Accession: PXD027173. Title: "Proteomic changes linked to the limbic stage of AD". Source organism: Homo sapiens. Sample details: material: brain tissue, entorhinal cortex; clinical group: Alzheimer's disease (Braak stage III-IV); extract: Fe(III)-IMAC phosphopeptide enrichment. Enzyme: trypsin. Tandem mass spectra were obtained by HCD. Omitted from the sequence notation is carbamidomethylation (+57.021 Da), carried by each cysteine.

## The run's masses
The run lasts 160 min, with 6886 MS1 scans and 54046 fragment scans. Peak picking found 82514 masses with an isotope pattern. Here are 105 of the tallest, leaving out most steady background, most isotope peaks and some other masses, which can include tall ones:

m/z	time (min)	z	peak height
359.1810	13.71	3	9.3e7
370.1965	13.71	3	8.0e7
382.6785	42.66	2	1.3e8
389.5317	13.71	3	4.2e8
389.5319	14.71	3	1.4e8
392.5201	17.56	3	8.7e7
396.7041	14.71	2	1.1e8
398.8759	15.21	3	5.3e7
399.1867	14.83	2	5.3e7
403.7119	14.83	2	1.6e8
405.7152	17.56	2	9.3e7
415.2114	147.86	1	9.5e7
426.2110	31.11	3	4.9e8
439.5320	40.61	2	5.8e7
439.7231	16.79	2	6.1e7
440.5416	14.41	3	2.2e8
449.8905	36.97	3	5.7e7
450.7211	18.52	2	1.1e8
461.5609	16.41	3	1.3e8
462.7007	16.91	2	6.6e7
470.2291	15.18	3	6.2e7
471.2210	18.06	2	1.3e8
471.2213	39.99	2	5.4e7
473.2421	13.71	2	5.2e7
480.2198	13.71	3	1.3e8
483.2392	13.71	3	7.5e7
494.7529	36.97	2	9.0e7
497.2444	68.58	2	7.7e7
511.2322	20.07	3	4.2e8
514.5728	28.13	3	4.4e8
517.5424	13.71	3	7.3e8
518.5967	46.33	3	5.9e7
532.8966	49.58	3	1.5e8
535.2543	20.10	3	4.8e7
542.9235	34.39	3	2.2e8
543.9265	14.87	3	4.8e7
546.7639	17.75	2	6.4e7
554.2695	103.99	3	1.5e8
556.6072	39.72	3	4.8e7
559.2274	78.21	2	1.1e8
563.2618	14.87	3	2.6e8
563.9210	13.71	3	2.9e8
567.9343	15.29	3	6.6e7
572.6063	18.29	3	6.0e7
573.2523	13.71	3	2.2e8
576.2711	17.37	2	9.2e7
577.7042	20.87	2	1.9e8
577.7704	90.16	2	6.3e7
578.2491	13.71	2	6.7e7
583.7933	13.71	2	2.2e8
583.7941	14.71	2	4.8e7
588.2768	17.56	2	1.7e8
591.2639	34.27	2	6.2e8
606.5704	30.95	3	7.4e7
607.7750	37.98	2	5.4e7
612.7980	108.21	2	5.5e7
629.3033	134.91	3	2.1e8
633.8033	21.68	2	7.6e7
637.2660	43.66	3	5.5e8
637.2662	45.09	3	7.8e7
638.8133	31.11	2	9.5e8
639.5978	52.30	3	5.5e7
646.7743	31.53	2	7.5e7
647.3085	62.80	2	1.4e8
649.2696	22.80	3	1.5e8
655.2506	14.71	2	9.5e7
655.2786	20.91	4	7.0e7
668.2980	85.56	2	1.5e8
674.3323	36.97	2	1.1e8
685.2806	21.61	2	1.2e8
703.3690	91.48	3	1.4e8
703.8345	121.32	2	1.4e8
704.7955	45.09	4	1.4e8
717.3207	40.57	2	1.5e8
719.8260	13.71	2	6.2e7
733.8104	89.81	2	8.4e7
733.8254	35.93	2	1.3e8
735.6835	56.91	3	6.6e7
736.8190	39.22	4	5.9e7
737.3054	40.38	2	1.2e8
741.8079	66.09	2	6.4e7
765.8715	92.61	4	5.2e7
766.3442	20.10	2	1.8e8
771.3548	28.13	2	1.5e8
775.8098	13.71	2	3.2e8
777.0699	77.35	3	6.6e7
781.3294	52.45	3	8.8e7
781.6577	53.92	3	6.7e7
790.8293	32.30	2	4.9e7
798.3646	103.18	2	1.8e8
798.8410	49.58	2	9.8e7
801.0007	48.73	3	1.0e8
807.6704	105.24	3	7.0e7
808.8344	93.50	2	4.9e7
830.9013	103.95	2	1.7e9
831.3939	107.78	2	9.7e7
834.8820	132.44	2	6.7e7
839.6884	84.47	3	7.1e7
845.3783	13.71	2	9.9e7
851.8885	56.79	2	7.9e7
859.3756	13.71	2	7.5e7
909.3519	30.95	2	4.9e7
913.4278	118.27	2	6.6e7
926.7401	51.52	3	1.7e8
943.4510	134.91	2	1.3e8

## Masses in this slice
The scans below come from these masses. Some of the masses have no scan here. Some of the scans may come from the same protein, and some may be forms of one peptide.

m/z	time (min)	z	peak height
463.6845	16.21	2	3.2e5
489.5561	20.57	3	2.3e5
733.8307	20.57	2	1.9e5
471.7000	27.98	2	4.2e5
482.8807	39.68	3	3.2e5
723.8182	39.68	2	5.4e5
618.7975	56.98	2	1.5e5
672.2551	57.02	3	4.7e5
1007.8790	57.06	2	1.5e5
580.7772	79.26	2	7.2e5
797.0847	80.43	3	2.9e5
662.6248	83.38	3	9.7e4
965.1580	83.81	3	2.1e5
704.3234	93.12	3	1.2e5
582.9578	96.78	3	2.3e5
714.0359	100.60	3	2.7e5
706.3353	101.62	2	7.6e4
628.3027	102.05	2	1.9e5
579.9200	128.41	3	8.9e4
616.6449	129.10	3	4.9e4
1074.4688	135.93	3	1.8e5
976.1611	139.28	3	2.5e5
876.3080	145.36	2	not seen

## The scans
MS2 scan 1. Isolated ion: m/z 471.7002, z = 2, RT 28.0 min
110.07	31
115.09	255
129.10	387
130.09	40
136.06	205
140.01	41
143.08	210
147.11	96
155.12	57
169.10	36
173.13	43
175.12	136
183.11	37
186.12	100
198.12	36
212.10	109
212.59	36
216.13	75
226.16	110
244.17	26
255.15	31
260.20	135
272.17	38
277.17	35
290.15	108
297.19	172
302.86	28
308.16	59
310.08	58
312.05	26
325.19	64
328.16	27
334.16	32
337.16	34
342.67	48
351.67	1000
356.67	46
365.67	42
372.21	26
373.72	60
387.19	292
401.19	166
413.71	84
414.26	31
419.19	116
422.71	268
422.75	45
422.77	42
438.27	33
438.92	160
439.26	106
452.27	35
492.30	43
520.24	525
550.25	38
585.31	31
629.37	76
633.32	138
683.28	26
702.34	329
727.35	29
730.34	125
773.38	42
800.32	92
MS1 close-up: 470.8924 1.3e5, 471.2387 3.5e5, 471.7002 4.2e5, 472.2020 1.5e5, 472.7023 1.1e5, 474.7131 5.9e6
Peptide: AAS[+79.9663]LTEDR
Estimated probability: 0.99
Assignments: y1+ (175.12); y2+ (290.15); y3+ (419.19); y4+ (520.24); y5+ (633.32); y6+ (800.32); b2+ (143.08); b3+ (310.08); y5-H2O++ (308.16); y6-H3PO4+ (702.34); y6-H3PO4++ (351.67); y7-H3PO4+ (773.38); y7-H3PO4++ (387.19); b3-H3PO4+ (212.10); b4-H3PO4+ (325.19); a2+ (115.09); prec-H3PO4++ (422.71)

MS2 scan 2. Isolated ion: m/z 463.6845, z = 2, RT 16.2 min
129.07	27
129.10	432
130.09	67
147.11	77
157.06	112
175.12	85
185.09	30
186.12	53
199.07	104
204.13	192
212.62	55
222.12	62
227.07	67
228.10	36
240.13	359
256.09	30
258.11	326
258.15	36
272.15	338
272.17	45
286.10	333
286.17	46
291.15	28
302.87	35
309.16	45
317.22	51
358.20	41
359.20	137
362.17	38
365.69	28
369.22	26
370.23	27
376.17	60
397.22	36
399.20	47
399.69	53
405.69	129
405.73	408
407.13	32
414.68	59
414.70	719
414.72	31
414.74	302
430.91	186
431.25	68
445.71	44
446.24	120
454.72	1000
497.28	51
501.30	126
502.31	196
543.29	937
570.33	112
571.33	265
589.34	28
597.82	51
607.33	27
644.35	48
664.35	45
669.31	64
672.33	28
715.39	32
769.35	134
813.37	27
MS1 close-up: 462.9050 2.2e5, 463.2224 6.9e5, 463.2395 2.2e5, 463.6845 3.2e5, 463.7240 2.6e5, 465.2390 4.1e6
Peptide: S[+79.9663]SEPSPSR
Estimated probability: 0.50
Next best: SS[+79.9663]EPSPSR (confidence 0.45)
Assignments for the leading candidate: y1+ (175.12); y3+ (359.20); y4+ (446.24); y5+ (543.29); y5++ (272.15); y6+ (672.33); b2-H3PO4+ (157.06); b3-H3PO4+ (286.10); prec-H3PO4++ (414.70)

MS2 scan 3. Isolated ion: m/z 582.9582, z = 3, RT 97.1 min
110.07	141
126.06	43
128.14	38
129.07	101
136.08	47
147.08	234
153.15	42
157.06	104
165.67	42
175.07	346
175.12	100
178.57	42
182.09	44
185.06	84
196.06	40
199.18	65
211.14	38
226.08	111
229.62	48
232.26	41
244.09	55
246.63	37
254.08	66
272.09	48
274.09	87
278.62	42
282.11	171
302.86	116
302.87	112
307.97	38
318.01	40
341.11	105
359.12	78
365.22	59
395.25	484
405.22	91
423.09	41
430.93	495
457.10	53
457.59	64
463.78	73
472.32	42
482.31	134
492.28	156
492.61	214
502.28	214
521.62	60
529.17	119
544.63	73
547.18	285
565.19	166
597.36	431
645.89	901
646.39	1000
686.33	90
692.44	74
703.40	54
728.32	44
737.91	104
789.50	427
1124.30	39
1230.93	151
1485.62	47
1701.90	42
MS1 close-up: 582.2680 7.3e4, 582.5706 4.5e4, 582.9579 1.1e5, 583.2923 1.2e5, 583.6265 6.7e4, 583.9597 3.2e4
Peptide: SSS[+79.9663]DPPAVHPPLPPLR
Estimated probability: 0.95
Assignments: y1+ (175.12); y4+ (482.31); y6+ (692.44); y7+ (789.50); y7++ (395.25); y8++ (463.78); y11++ (597.36); y12++ (645.89); y13++ (703.40); b2+ (175.07); b4+ (457.10); y14-H3PO4++ (737.91); b2-H2O+ (157.06); b3-H3PO4+ (244.09); b4-H3PO4+ (359.12); a2+ (147.08); internal-PL (211.14); internal-PPAV (365.22); internal-PAVH (405.22); internal-PPAVH (502.28); imm(H) (110.07); y12++ isotope (646.39)

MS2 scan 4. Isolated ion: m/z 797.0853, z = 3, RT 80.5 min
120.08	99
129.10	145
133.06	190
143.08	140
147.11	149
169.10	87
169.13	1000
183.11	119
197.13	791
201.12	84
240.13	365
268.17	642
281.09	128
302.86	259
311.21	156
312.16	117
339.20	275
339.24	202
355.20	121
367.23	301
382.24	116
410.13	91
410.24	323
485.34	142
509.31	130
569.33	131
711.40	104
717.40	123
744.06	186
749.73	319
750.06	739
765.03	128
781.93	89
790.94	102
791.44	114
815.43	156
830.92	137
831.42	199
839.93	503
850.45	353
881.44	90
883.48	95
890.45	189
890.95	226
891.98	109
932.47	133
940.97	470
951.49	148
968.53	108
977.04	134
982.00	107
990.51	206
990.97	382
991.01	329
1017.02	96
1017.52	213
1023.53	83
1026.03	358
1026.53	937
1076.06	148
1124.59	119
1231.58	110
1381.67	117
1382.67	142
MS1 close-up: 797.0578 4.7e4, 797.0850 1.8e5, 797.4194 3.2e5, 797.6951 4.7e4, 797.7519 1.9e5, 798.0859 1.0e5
Peptide: AAPVAVTTPTVSSGQATPTS[+79.9663]PIKK
Estimated probability: 0.90
Next best: AAPVAVTTPTVSSGQATPT[+79.9663]SPIKK (confidence 0.05)
Assignments for the leading candidate: y1+ (147.11); y4+ (485.34); y7+ (850.45); y8+ (951.49); y13+ (1381.67); y16++ (839.93); y17++ (890.45); y18++ (940.97); y19++ (990.51); y20++ (1026.03); y22+++ (749.73); b2+ (143.08); b3+ (240.13); b4+ (339.20); b5+ (410.24); b6+ (509.31); b8+ (711.40); y1-H2O+ (129.10); y16-H3PO4++ (790.94); y16-H2O++ (830.92); y17-H2O++ (881.44); y18-H3PO4++ (891.98); y19-NH3++ (982.00); y20-H3PO4++ (977.04); y20-H2O++ (1017.02); y20-NH3++ (1017.52); a4+ (311.21); a5+ (382.24); internal-APV (268.17); internal-PIK (339.24); internal-PVAV (367.23); internal-PVAVTT (569.33); y22+++ isotope (750.06); y16-H3PO4++ isotope (791.44); y16-H2O++ isotope (831.42); y17++ isotope (890.95); y19++ isotope (991.01); y13+ isotope (1382.67)

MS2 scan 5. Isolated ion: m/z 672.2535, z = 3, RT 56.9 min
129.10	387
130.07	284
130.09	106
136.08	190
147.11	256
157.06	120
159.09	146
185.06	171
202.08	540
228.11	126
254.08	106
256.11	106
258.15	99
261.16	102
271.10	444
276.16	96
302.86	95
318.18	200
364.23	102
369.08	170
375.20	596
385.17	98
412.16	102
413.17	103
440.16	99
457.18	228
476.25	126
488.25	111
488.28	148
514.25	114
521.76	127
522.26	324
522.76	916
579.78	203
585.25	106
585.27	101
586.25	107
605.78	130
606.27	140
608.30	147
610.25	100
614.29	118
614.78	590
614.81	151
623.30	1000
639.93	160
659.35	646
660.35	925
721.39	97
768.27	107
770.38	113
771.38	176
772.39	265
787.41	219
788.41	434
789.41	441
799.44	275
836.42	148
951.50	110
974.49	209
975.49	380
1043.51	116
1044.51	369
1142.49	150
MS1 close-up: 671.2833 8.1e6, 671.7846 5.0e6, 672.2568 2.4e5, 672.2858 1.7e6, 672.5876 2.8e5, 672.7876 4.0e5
Peptide: LLHEDLDES[+79.9663]DDDM[+15.9949]DEK
Estimated probability: 0.90
Assignments: y1+ (147.11); y2+ (276.16); y6+ (768.27); b3+ (364.23); b5+ (608.30); b6+ (721.39); b7+ (836.42); y1-H2O+ (129.10); y1-NH3+ (130.09); y2-H2O+ (258.15)

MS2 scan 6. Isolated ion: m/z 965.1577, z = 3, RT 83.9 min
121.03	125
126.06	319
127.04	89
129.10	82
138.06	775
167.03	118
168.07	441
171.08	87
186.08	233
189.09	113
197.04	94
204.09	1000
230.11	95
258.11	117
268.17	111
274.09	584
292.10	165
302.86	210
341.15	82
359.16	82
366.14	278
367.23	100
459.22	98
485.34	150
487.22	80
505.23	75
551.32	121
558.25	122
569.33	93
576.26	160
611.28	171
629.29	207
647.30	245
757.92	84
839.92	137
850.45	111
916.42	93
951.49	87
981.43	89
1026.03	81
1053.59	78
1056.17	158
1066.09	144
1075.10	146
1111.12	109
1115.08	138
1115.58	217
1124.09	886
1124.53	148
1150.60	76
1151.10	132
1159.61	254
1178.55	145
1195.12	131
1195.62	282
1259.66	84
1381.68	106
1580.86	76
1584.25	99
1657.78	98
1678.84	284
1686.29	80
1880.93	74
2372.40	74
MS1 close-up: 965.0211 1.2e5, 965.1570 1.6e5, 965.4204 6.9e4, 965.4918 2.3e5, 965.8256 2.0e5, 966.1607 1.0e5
Against scan 4, the neutral mass is about 504.22 Da heavier. Shared peaks include that scan's y4+, y7+, y8+, y13+, y16++ and y20++. Shifted by that mass: that scan's b2+ to 647.30 (b7+ here).
Peptide: TSSTQAAPVAVTTPTVSSGQATPTS[+79.9663]PIKK
Estimated probability: 0.80
Next best: TSSTQAAPVAVTTPTVSSGQATPT[+79.9663]SPIKK (confidence 0.05)
Assignments for the leading candidate: y4+ (485.34); y7+ (850.45); y8+ (951.49); y13+ (1381.68); y16+ (1678.84); y16++ (839.92); y18+ (1880.93); y20++ (1026.03); y22++ (1124.09); y23++ (1159.61); y24++ (1195.12); b2+ (189.09); b5+ (505.23); b6+ (576.26); b7+ (647.30); y1-H2O+ (129.10); y16-H3PO4+ (1580.86); y22-H3PO4++ (1075.10); y22-H2O++ (1115.08); y22-NH3++ (1115.58); y23-NH3++ (1151.10); b2-H2O+ (171.08); b3-H2O+ (258.11); b4-H2O+ (359.16); b5-H2O+ (487.22); b6-H2O+ (558.25); b7-H2O+ (629.29); internal-APV (268.17); internal-PVAV (367.23); internal-PVAVTT (569.33); y24++ isotope (1195.62)

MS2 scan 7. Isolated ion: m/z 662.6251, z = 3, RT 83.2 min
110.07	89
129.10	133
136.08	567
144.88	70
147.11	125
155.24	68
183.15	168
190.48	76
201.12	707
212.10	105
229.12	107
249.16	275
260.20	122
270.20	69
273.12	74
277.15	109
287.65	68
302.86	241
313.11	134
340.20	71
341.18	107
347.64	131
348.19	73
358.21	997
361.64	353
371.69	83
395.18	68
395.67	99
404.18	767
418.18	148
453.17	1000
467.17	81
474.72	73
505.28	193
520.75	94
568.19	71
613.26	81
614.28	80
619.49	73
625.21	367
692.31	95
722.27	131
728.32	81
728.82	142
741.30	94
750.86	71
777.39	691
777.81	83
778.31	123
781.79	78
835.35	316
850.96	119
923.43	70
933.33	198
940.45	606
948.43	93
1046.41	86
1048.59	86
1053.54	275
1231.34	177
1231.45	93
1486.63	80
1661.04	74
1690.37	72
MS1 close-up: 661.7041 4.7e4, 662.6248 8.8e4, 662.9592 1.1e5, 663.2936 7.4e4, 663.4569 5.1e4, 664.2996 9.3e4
Peptide: CGGHSGS[+79.9663]PILYSNAFPNK
Estimated probability: 0.70
Next best: CGGHS[+79.9663]GSPILYSNAFPNK (confidence 0.20)
Assignments for the leading candidate: y1+ (147.11); y3+ (358.21); y4+ (505.28); y7+ (777.39); y8+ (940.45); y9+ (1053.54); b9+ (933.33); b9++ (467.17); b10+ (1046.41); b14++ (741.30); y1-H2O+ (129.10); y3-H2O+ (340.20); y3-NH3+ (341.18); y8-NH3+ (923.43); b7-H3PO4+ (625.21); b7-H3PO4++ (313.11); b8-H3PO4+ (722.27); b8-H3PO4++ (361.64); b9-H3PO4+ (835.35); b9-H3PO4++ (418.18); b10-H3PO4+ (948.43); b10-H3PO4++ (474.72); b14-H3PO4++ (692.31); internal-PN (212.10); internal-LY-CO (249.16); internal-SNA (273.12); internal-LY (277.15); imm(H) (110.07); imm(Y) (136.08)

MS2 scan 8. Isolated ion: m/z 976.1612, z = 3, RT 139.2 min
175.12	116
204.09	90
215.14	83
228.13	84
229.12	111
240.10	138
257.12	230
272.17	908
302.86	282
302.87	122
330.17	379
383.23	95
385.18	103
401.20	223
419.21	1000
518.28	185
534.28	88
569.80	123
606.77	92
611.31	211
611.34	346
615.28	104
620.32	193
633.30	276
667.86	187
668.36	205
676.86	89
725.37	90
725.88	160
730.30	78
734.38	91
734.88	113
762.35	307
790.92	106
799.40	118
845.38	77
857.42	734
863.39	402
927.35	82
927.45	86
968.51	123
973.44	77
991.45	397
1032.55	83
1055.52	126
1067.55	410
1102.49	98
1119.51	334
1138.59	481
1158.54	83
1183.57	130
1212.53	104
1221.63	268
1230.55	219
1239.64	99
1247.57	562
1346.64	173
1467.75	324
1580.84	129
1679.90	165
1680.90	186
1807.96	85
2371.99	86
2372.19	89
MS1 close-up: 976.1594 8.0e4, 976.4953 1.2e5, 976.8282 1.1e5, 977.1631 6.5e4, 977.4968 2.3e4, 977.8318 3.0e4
Peptide: IPVPSS[+79.9663]PVPIATIDLVQQQTEDVM[+15.9949]PR
Estimated probability: 0.65
Next best: IPVPS[+79.9663]SPVPIATIDLVQQQTEDVM[+15.9949]PR (confidence 0.30); PIVPS[+79.9663]SPVPIATIDLVQQQTEDVM[+15.9949]PR (confidence 0.05)
Assignments for the leading candidate: y1+ (175.12); y2+ (272.17); y3+ (419.21); y4+ (518.28); y5+ (633.30); y6+ (762.35); y7+ (863.39); y8+ (991.45); y9+ (1119.51); y10+ (1247.57); y11+ (1346.64); b8+ (857.42); b10+ (1067.55); b11+ (1138.59); b12+ (1239.64); b14+ (1467.75); b15+ (1580.84); b16+ (1679.90); b17+ (1807.96); y7-CH4SO+ (799.40); y7-H2O+ (845.38); y8-H2O+ (973.44); y9-CH4SO+ (1055.52); y9-NH3+ (1102.49); y10-CH4SO+ (1183.57); y10-NH3+ (1230.55); b12-H2O+ (1221.63); internal-TI (215.14); internal-VQ (228.13); internal-ID (229.12); internal-QQ (257.12); internal-TID (330.17); internal-PIAT (383.23); internal-QQQ (385.18); internal-ATID (401.20); internal-PIATID (611.34); b16+ isotope (1680.90)

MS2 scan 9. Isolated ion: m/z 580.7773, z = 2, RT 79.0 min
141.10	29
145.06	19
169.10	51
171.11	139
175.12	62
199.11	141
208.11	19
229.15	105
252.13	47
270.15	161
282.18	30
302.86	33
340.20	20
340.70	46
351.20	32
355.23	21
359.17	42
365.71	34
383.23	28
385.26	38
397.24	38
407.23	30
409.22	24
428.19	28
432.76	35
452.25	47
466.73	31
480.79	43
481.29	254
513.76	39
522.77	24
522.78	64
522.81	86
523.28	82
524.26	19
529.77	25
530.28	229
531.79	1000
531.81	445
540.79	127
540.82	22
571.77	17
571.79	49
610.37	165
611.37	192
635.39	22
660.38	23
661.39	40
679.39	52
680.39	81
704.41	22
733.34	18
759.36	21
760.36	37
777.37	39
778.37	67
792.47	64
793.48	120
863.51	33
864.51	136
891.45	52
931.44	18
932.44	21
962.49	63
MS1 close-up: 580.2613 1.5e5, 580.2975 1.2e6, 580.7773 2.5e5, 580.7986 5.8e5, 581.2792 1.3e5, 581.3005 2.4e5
Peptide: RSDS[+79.9663]LLSFR
Estimated probability: 0.98
Assignments: y1+ (175.12); y3+ (409.22); y5+ (635.39); b3+ (359.17); y6-H3PO4+ (704.41); b4-H3PO4+ (428.19); prec-H3PO4++ (531.79); prec-H2O++ (571.77)

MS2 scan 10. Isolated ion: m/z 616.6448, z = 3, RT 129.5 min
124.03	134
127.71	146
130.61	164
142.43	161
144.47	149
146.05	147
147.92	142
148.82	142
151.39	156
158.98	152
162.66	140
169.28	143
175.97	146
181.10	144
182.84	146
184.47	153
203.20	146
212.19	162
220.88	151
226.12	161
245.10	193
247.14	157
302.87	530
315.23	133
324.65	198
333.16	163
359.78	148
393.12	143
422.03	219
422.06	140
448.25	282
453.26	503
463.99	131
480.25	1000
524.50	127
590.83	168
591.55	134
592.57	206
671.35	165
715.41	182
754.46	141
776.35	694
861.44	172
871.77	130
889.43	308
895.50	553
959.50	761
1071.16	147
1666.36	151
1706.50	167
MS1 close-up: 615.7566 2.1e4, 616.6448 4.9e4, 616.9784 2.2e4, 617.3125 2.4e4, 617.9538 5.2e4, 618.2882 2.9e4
Peptide: RNS[+79.9663]LPQIPM[+15.9949]LNLEAR
Estimated probability: 0.90
Assignments: y6+ (715.41); y8+ (959.50); y8++ (480.25); b5++ (324.65); b6+ (776.35); b7+ (889.43); y8-CH4SO+ (895.50); y8-CH4SO++ (448.25); b4-H3PO4+ (453.26); a7+ (861.44)

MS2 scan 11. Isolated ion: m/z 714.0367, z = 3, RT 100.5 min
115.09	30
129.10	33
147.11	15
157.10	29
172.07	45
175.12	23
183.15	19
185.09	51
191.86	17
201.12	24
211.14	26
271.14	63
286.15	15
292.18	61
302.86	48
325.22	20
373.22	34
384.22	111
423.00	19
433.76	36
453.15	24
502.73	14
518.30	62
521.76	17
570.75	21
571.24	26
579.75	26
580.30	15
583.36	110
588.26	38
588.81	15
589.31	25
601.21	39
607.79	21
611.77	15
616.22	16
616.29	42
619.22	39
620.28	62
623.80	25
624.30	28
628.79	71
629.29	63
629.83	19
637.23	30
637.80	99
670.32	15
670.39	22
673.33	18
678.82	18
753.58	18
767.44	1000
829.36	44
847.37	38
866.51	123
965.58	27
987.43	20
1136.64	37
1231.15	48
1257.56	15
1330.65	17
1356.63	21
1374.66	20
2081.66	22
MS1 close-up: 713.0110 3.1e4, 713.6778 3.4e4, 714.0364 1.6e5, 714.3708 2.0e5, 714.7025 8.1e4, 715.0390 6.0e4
Peptide: ERS[+79.9663]PSPLRGN[+0.9840]VVPSPLPTR
Estimated probability: 0.90
Assignments: y1+ (175.12); y3+ (373.22); y5+ (583.36); y5++ (292.18); y6+ (670.39); y7+ (767.44); y7++ (384.22); y8+ (866.51); y8++ (433.76); y9+ (965.58); b2+ (286.15); b3+ (453.15); b5+ (637.23); b7+ (847.37); b10++ (588.26); b11++ (637.80); b5-H2O+ (619.22); b7-H2O+ (829.36); b10-NH3++ (579.75); b11-NH3+ (1257.56); b11-H3PO4++ (588.81); b11-H2O++ (628.79); b11-NH3++ (629.29); b12-NH3+ (1356.63); b12-NH3++ (678.82); internal-PS-CO (157.10); internal-PL-CO (183.15); internal-PS (185.09); internal-PL (211.14)

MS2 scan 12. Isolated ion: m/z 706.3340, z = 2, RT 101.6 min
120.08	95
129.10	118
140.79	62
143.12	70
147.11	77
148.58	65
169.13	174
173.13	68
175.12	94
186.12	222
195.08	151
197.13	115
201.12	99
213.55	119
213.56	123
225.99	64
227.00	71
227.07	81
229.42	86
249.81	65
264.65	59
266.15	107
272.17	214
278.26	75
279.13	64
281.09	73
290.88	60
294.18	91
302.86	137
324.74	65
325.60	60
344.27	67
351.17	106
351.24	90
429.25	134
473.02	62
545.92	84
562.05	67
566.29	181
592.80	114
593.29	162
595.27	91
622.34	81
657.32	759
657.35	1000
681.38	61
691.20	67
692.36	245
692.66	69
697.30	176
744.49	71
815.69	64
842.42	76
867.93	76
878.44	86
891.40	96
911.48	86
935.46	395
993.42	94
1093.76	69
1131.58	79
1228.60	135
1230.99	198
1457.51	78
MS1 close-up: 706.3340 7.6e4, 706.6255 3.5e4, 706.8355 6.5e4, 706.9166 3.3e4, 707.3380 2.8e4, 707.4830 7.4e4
Peptide: LS[+79.9663]PVGWVSSSQGK
Estimated probability: 0.99
Assignments: y1+ (147.11); y6+ (593.29); y7+ (692.36); y8+ (878.44); y9+ (935.46); y11+ (1131.58); y11++ (566.29); b2+ (281.09); y1-H2O+ (129.10); y2-H2O+ (186.12); b6-H3PO4+ (622.34); prec-H3PO4++ (657.35)

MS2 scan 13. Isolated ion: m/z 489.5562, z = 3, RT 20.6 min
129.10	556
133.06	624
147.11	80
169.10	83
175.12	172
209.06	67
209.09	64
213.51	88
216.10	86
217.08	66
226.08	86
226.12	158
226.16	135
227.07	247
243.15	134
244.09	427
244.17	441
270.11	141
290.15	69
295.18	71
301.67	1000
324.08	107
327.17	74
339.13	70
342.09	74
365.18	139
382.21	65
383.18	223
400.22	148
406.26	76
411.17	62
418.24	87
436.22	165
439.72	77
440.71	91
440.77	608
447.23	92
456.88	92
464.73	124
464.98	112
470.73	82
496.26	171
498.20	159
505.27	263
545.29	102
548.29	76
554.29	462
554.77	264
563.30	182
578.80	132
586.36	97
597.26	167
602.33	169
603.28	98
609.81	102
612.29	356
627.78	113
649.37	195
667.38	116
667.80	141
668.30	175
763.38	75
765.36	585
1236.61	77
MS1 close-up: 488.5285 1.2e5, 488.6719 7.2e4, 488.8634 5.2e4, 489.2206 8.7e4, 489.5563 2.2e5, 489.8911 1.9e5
Peptide: DQDTNKPAVSS[+79.9663]PK
Estimated probability: 0.98
Assignments: y1+ (147.11); y2+ (244.17); y3+ (411.17); y4+ (498.20); y5+ (597.26); y6+ (668.30); y7+ (765.36); y7++ (383.18); y8++ (447.23); y10++ (554.77); y11++ (612.29); b2+ (244.09); y1-H2O+ (129.10); y2-H2O+ (226.16); y4-H3PO4+ (400.22); y7-H3PO4+ (667.38); y11-H3PO4++ (563.30); y11-H2O++ (603.28); y12-NH3++ (667.80); b2-H2O+ (226.08); b2-NH3+ (227.07); b3-NH3+ (342.09); a2+ (216.10)

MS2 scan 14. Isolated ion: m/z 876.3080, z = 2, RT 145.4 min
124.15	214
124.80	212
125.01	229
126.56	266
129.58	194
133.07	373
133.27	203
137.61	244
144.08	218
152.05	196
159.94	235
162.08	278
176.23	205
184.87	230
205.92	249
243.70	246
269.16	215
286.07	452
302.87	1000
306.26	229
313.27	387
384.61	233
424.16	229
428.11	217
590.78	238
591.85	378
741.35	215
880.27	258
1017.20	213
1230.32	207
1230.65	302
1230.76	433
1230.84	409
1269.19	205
Peptide: unassigned

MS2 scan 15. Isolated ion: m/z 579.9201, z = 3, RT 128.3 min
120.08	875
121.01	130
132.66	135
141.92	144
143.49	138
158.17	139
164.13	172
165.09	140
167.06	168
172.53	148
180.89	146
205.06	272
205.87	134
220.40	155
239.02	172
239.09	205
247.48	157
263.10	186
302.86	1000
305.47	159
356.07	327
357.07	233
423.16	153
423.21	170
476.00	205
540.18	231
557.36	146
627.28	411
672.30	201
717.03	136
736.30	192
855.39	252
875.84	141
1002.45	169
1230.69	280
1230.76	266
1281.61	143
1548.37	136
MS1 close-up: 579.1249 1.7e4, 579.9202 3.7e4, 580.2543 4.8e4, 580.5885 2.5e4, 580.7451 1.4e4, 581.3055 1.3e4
Peptide: GM[+15.9949]YDGPVFDLTTT[+79.9663]PK
Estimated probability: 0.75
Next best: GM[+15.9949]YDGPVFDLT[+79.9663]TTPK (confidence 0.10); GM[+15.9949]YDGPVFDLTT[+79.9663]TPK (confidence 0.05)
Assignments for the leading candidate: y5+ (627.28); y7+ (855.39); y8+ (1002.45); b2+ (205.06); b5+ (540.18); b7+ (736.30); b7-CH4SO+ (672.30); imm(F) (120.08)

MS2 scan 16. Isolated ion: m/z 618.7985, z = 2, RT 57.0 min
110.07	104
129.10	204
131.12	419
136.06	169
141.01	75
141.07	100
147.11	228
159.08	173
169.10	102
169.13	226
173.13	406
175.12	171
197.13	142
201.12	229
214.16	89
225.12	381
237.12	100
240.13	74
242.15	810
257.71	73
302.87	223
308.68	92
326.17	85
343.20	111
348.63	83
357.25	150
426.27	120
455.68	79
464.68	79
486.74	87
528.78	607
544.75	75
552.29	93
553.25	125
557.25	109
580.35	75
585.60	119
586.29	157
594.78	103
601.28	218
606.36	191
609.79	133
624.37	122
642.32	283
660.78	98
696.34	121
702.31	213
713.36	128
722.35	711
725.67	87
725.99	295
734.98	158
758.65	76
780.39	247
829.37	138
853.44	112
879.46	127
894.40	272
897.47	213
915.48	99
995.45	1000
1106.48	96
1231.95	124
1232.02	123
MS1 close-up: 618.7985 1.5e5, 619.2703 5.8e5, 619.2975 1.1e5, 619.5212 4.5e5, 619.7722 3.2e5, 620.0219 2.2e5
Peptide: LQTGDPTS[+79.9663]PIK
Estimated probability: 0.98
Assignments: y1+ (147.11); y3+ (357.25); y6+ (722.35); y8+ (894.40); y9+ (995.45); b2+ (242.15); b3+ (343.20); y1-H2O+ (129.10); y4-H3PO4+ (426.27); y6-H3PO4+ (624.37); y9-H3PO4+ (897.47); y10-NH3+ (1106.48); y10-H2O++ (553.25); b2-NH3+ (225.12); b3-NH3+ (326.17); a2+ (214.16); prec-H2O++ (609.79)

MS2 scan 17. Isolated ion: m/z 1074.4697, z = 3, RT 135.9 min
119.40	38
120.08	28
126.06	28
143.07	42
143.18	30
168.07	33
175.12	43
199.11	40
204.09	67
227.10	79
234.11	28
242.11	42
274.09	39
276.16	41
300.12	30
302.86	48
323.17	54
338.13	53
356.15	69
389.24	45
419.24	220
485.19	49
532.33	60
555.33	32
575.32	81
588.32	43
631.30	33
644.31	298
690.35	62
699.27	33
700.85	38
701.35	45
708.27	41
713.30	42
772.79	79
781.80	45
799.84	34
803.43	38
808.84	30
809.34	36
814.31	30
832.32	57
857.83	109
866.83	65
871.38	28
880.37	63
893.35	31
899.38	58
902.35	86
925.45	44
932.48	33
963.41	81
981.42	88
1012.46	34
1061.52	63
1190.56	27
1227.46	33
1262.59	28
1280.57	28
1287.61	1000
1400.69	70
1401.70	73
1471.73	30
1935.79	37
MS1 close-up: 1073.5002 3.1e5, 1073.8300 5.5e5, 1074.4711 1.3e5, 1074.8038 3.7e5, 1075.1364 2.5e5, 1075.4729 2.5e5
Peptide: EPEPPSNETPS[+79.9663]STETSAIPEEEIDWIEK
Estimated probability: 0.45
Next best: EPEPPSNETPSS[+79.9663]TETSAIPEEEIDWIEK (confidence 0.25); EPEPPSNETPSST[+79.9663]ETSAIPEEEIDWIEK (confidence 0.10); EPEPPSNET[+79.9663]PSSTETSAIPEEEIDWIEK (confidence 0.10)
Assignments for the leading candidate: y2+ (276.16); y3+ (389.24); y4+ (575.32); y5+ (690.35); y6+ (803.43); y7+ (932.48); y8+ (1061.52); y9+ (1190.56); y10+ (1287.61); y10++ (644.31); y11+ (1400.69); y11++ (700.85); y12+ (1471.73); b2+ (227.10); b3+ (356.15); b8+ (880.37); b9+ (981.42); b3-H2O+ (338.13); b9-H2O+ (963.41); b11-H2O+ (1227.46); a2+ (199.11); internal-PEEE (485.19); internal-PEEEID (713.30); y11++ isotope (701.35); y11+ isotope (1401.70)

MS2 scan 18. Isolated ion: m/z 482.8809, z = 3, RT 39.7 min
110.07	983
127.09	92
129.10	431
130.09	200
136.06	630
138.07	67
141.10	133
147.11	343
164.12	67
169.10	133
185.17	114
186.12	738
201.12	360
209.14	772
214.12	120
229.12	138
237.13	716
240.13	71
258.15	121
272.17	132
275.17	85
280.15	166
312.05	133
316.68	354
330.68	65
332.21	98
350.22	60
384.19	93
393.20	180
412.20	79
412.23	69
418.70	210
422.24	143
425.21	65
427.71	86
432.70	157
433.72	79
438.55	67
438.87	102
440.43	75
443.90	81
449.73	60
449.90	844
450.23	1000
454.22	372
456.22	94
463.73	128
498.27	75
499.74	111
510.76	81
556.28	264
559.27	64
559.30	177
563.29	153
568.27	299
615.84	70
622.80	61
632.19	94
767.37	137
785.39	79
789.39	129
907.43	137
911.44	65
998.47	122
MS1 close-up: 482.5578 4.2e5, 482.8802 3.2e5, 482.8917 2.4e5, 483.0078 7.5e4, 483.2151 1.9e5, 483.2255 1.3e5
Peptide: NVDLAS[+79.9663]PEEHQK
Estimated probability: 0.99
Assignments: y1+ (147.11); y2+ (275.17); y3+ (412.23); y6+ (767.37); y6++ (384.19); b2+ (214.12); y1-H2O+ (129.10); y1-NH3+ (130.09); y2-NH3+ (258.15); y7-H3PO4++ (418.70); y8-H3PO4+ (907.43); y8-H3PO4++ (454.22); y9-H3PO4++ (510.76); y10-H3PO4++ (568.27); b4-NH3+ (425.21); a2+ (186.12); imm(H) (110.07)

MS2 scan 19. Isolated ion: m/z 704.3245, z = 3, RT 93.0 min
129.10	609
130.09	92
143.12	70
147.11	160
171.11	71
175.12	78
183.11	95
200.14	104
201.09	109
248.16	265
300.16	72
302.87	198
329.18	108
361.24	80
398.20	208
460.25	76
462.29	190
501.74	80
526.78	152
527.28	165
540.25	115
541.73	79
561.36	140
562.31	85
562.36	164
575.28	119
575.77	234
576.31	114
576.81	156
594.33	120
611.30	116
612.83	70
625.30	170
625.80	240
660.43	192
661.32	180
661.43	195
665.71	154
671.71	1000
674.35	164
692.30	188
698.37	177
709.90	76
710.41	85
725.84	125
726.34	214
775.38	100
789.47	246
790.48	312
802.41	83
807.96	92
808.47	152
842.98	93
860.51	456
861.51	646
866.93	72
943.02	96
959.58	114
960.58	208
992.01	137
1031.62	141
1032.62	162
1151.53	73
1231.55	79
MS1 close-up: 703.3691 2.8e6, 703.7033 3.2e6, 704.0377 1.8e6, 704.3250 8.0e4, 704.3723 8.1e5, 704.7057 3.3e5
Peptide: NLHQSGFS[+79.9663]LSGTQVDEGVR
Estimated probability: 0.35
Next best: NLHQSGFSLS[+79.9663]GTQVDEGVR (confidence 0.30); NLHQS[+79.9663]GFSLSGTQVDEGVR (confidence 0.15); NLHQSGFSLSGT[+79.9663]QVDEGVR (confidence 0.05)
Assignments for the leading candidate: y1+ (175.12); y4+ (460.25); y5+ (575.28); y6+ (674.35); y7+ (802.41); a2+ (200.14)

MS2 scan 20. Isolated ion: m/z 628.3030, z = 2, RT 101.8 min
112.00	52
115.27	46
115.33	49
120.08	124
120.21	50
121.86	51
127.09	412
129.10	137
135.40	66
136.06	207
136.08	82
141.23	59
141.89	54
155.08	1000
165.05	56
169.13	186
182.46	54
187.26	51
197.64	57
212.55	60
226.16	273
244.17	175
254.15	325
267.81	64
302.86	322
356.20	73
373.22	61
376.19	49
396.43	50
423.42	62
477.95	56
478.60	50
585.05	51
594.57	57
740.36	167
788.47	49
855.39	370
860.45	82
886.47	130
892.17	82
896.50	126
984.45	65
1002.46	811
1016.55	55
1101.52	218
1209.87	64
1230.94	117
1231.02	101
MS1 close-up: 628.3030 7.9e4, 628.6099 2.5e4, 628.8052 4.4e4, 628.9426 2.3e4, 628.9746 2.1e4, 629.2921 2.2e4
Peptide: GPVFDLTTT[+79.9663]PK
Estimated probability: 0.70
Next best: GPVFDLTT[+79.9663]TPK (confidence 0.20); GPVFDLT[+79.9663]TTPK (confidence 0.10)
Assignments for the leading candidate: y2+ (244.17); y6+ (740.36); y7+ (855.39); y8+ (1002.46); y9+ (1101.52); b2+ (155.08); b3+ (254.15); y1-H2O+ (129.10); y8-H2O+ (984.45); a2+ (127.09); a3+ (226.16); imm(F) (120.08)

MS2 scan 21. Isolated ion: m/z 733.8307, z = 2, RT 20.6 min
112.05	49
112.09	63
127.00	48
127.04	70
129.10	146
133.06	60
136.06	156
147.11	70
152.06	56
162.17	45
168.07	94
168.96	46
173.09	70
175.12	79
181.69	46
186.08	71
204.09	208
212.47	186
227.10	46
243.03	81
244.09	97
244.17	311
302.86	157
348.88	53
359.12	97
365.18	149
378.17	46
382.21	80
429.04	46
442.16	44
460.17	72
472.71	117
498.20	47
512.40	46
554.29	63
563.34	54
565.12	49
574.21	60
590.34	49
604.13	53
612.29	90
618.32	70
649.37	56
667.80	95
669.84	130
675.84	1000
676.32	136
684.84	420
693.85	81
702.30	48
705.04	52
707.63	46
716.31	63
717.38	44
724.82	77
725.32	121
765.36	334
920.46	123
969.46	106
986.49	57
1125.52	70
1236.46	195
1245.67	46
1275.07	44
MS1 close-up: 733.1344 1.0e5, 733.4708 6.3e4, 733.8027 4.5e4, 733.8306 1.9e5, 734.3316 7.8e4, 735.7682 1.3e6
Same neutral mass as scan 13, at another charge and at about the same time. Shared peaks include that scan's b2+, y1+, y2+, y4+, y7+ and y11++.
Peptide: DQDTNKPAVSS[+79.9663]PK
Estimated probability: 0.85
Next best: DQDTNKPAVS[+79.9663]SPK (confidence 0.15)
Assignments for the leading candidate: y1+ (147.11); y2+ (244.17); y4+ (498.20); y7+ (765.36); y11++ (612.29); y12++ (676.32); b2+ (244.09); b3+ (359.12); b4+ (460.17); b5+ (574.21); b6+ (702.30); b9+ (969.46); y1-H2O+ (129.10); y12-NH3++ (667.80); b4-H2O+ (442.16); b11-H3PO4+ (1125.52); prec-H3PO4++ (684.84); prec-H2O++ (724.82); prec-NH3++ (725.32)

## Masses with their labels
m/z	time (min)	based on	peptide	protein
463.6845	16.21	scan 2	S[+79.9663]SEPSPSR (site uncertain)	CACNG8
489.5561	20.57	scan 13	DQDTNKPAVSS[+79.9663]PK	MTUS2
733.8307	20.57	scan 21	DQDTNKPAVSS[+79.9663]PK (site uncertain)	MTUS2
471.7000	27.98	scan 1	AAS[+79.9663]LTEDR	EIF4G1
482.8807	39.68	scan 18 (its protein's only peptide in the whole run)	NVDLAS[+79.9663]PEEHQK	PALS1 (rests on one peptide)
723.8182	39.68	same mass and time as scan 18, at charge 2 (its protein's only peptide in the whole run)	NVDLAS[+79.9663]PEEHQK	PALS1 (rests on one peptide)
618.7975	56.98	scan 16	LQTGDPTS[+79.9663]PIK	MTUS2
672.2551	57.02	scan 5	LLHEDLDES[+79.9663]DDDM[+15.9949]DEK	ASAP2
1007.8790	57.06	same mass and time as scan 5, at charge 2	LLHEDLDES[+79.9663]DDDM[+15.9949]DEK	ASAP2
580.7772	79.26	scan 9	RSDS[+79.9663]LLSFR	CDC42EP1
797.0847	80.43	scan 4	AAPVAVTTPTVSSGQATPTS[+79.9663]PIKK (site uncertain)	PPP1R12A
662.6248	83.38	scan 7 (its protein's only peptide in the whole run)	CGGHSGS[+79.9663]PILYSNAFPNK (site uncertain)	DOP1A (rests on one peptide)
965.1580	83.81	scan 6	TSSTQAAPVAVTTPTVSSGQATPTS[+79.9663]PIKK (site uncertain)	PPP1R12A
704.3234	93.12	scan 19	NLHQSGFS[+79.9663]LSGTQVDEGVR (site uncertain)	DPYSL3
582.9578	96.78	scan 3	SSS[+79.9663]DPPAVHPPLPPLR	ASAP2
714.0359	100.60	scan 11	ERS[+79.9663]PSPLRGN[+0.9840]VVPSPLPTR	CARHSP1
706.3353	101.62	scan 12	LS[+79.9663]PVGWVSSSQGK	CDC42EP1
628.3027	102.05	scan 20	GPVFDLTTT[+79.9663]PK (site uncertain)	DPYSL3
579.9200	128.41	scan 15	GM[+15.9949]YDGPVFDLTTT[+79.9663]PK (site uncertain)	DPYSL3
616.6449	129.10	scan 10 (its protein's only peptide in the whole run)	RNS[+79.9663]LPQIPM[+15.9949]LNLEAR	PTK2B (rests on one peptide)
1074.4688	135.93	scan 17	EPEPPSNETPS[+79.9663]STETSAIPEEEIDWIEK (site uncertain)	MFSD6
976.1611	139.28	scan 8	IPVPSS[+79.9663]PVPIATIDLVQQQTEDVM[+15.9949]PR (site uncertain)	MFSD6
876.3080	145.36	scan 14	no label	-

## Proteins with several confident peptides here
- Scans 3 and 5: 2 peptides of Arf-GAP with SH3 domain, ANK repeat and PH domain-containing protein 2 (ASAP2, O43150). These scans cover residues 693-708 and 820-835 of its 1006 residues.
- Scans 4 and 6: 2 peptides of Protein phosphatase 1 regulatory subunit 12A (PPP1R12A, O14974). These scans cover residues 385-413 of its 1030 residues.
- Scans 8 and 17: 2 peptides of Major facilitator superfamily domain-containing protein 6 (MFSD6, Q6ZSS7). These scans cover residues 32-59 and 639-664 of its 791 residues.
- Scans 9 and 12: 2 peptides of Cdc42 effector protein 1 (CDC42EP1, Q00587). These scans cover residues 18-30 and 189-197 of its 391 residues.
- Scans 13, 16 and 21: 2 peptides of Microtubule-associated tumor suppressor candidate 2 (MTUS2, Q5JR59). These scans cover residues 944-956 and 1333-1343 of its 1369 residues.
- Scans 15, 19 and 20: 3 peptides of Dihydropyrimidinase-related protein 3 (DPYSL3, Q14195). These scans cover residues 497-511 and 532-550 of its 570 residues.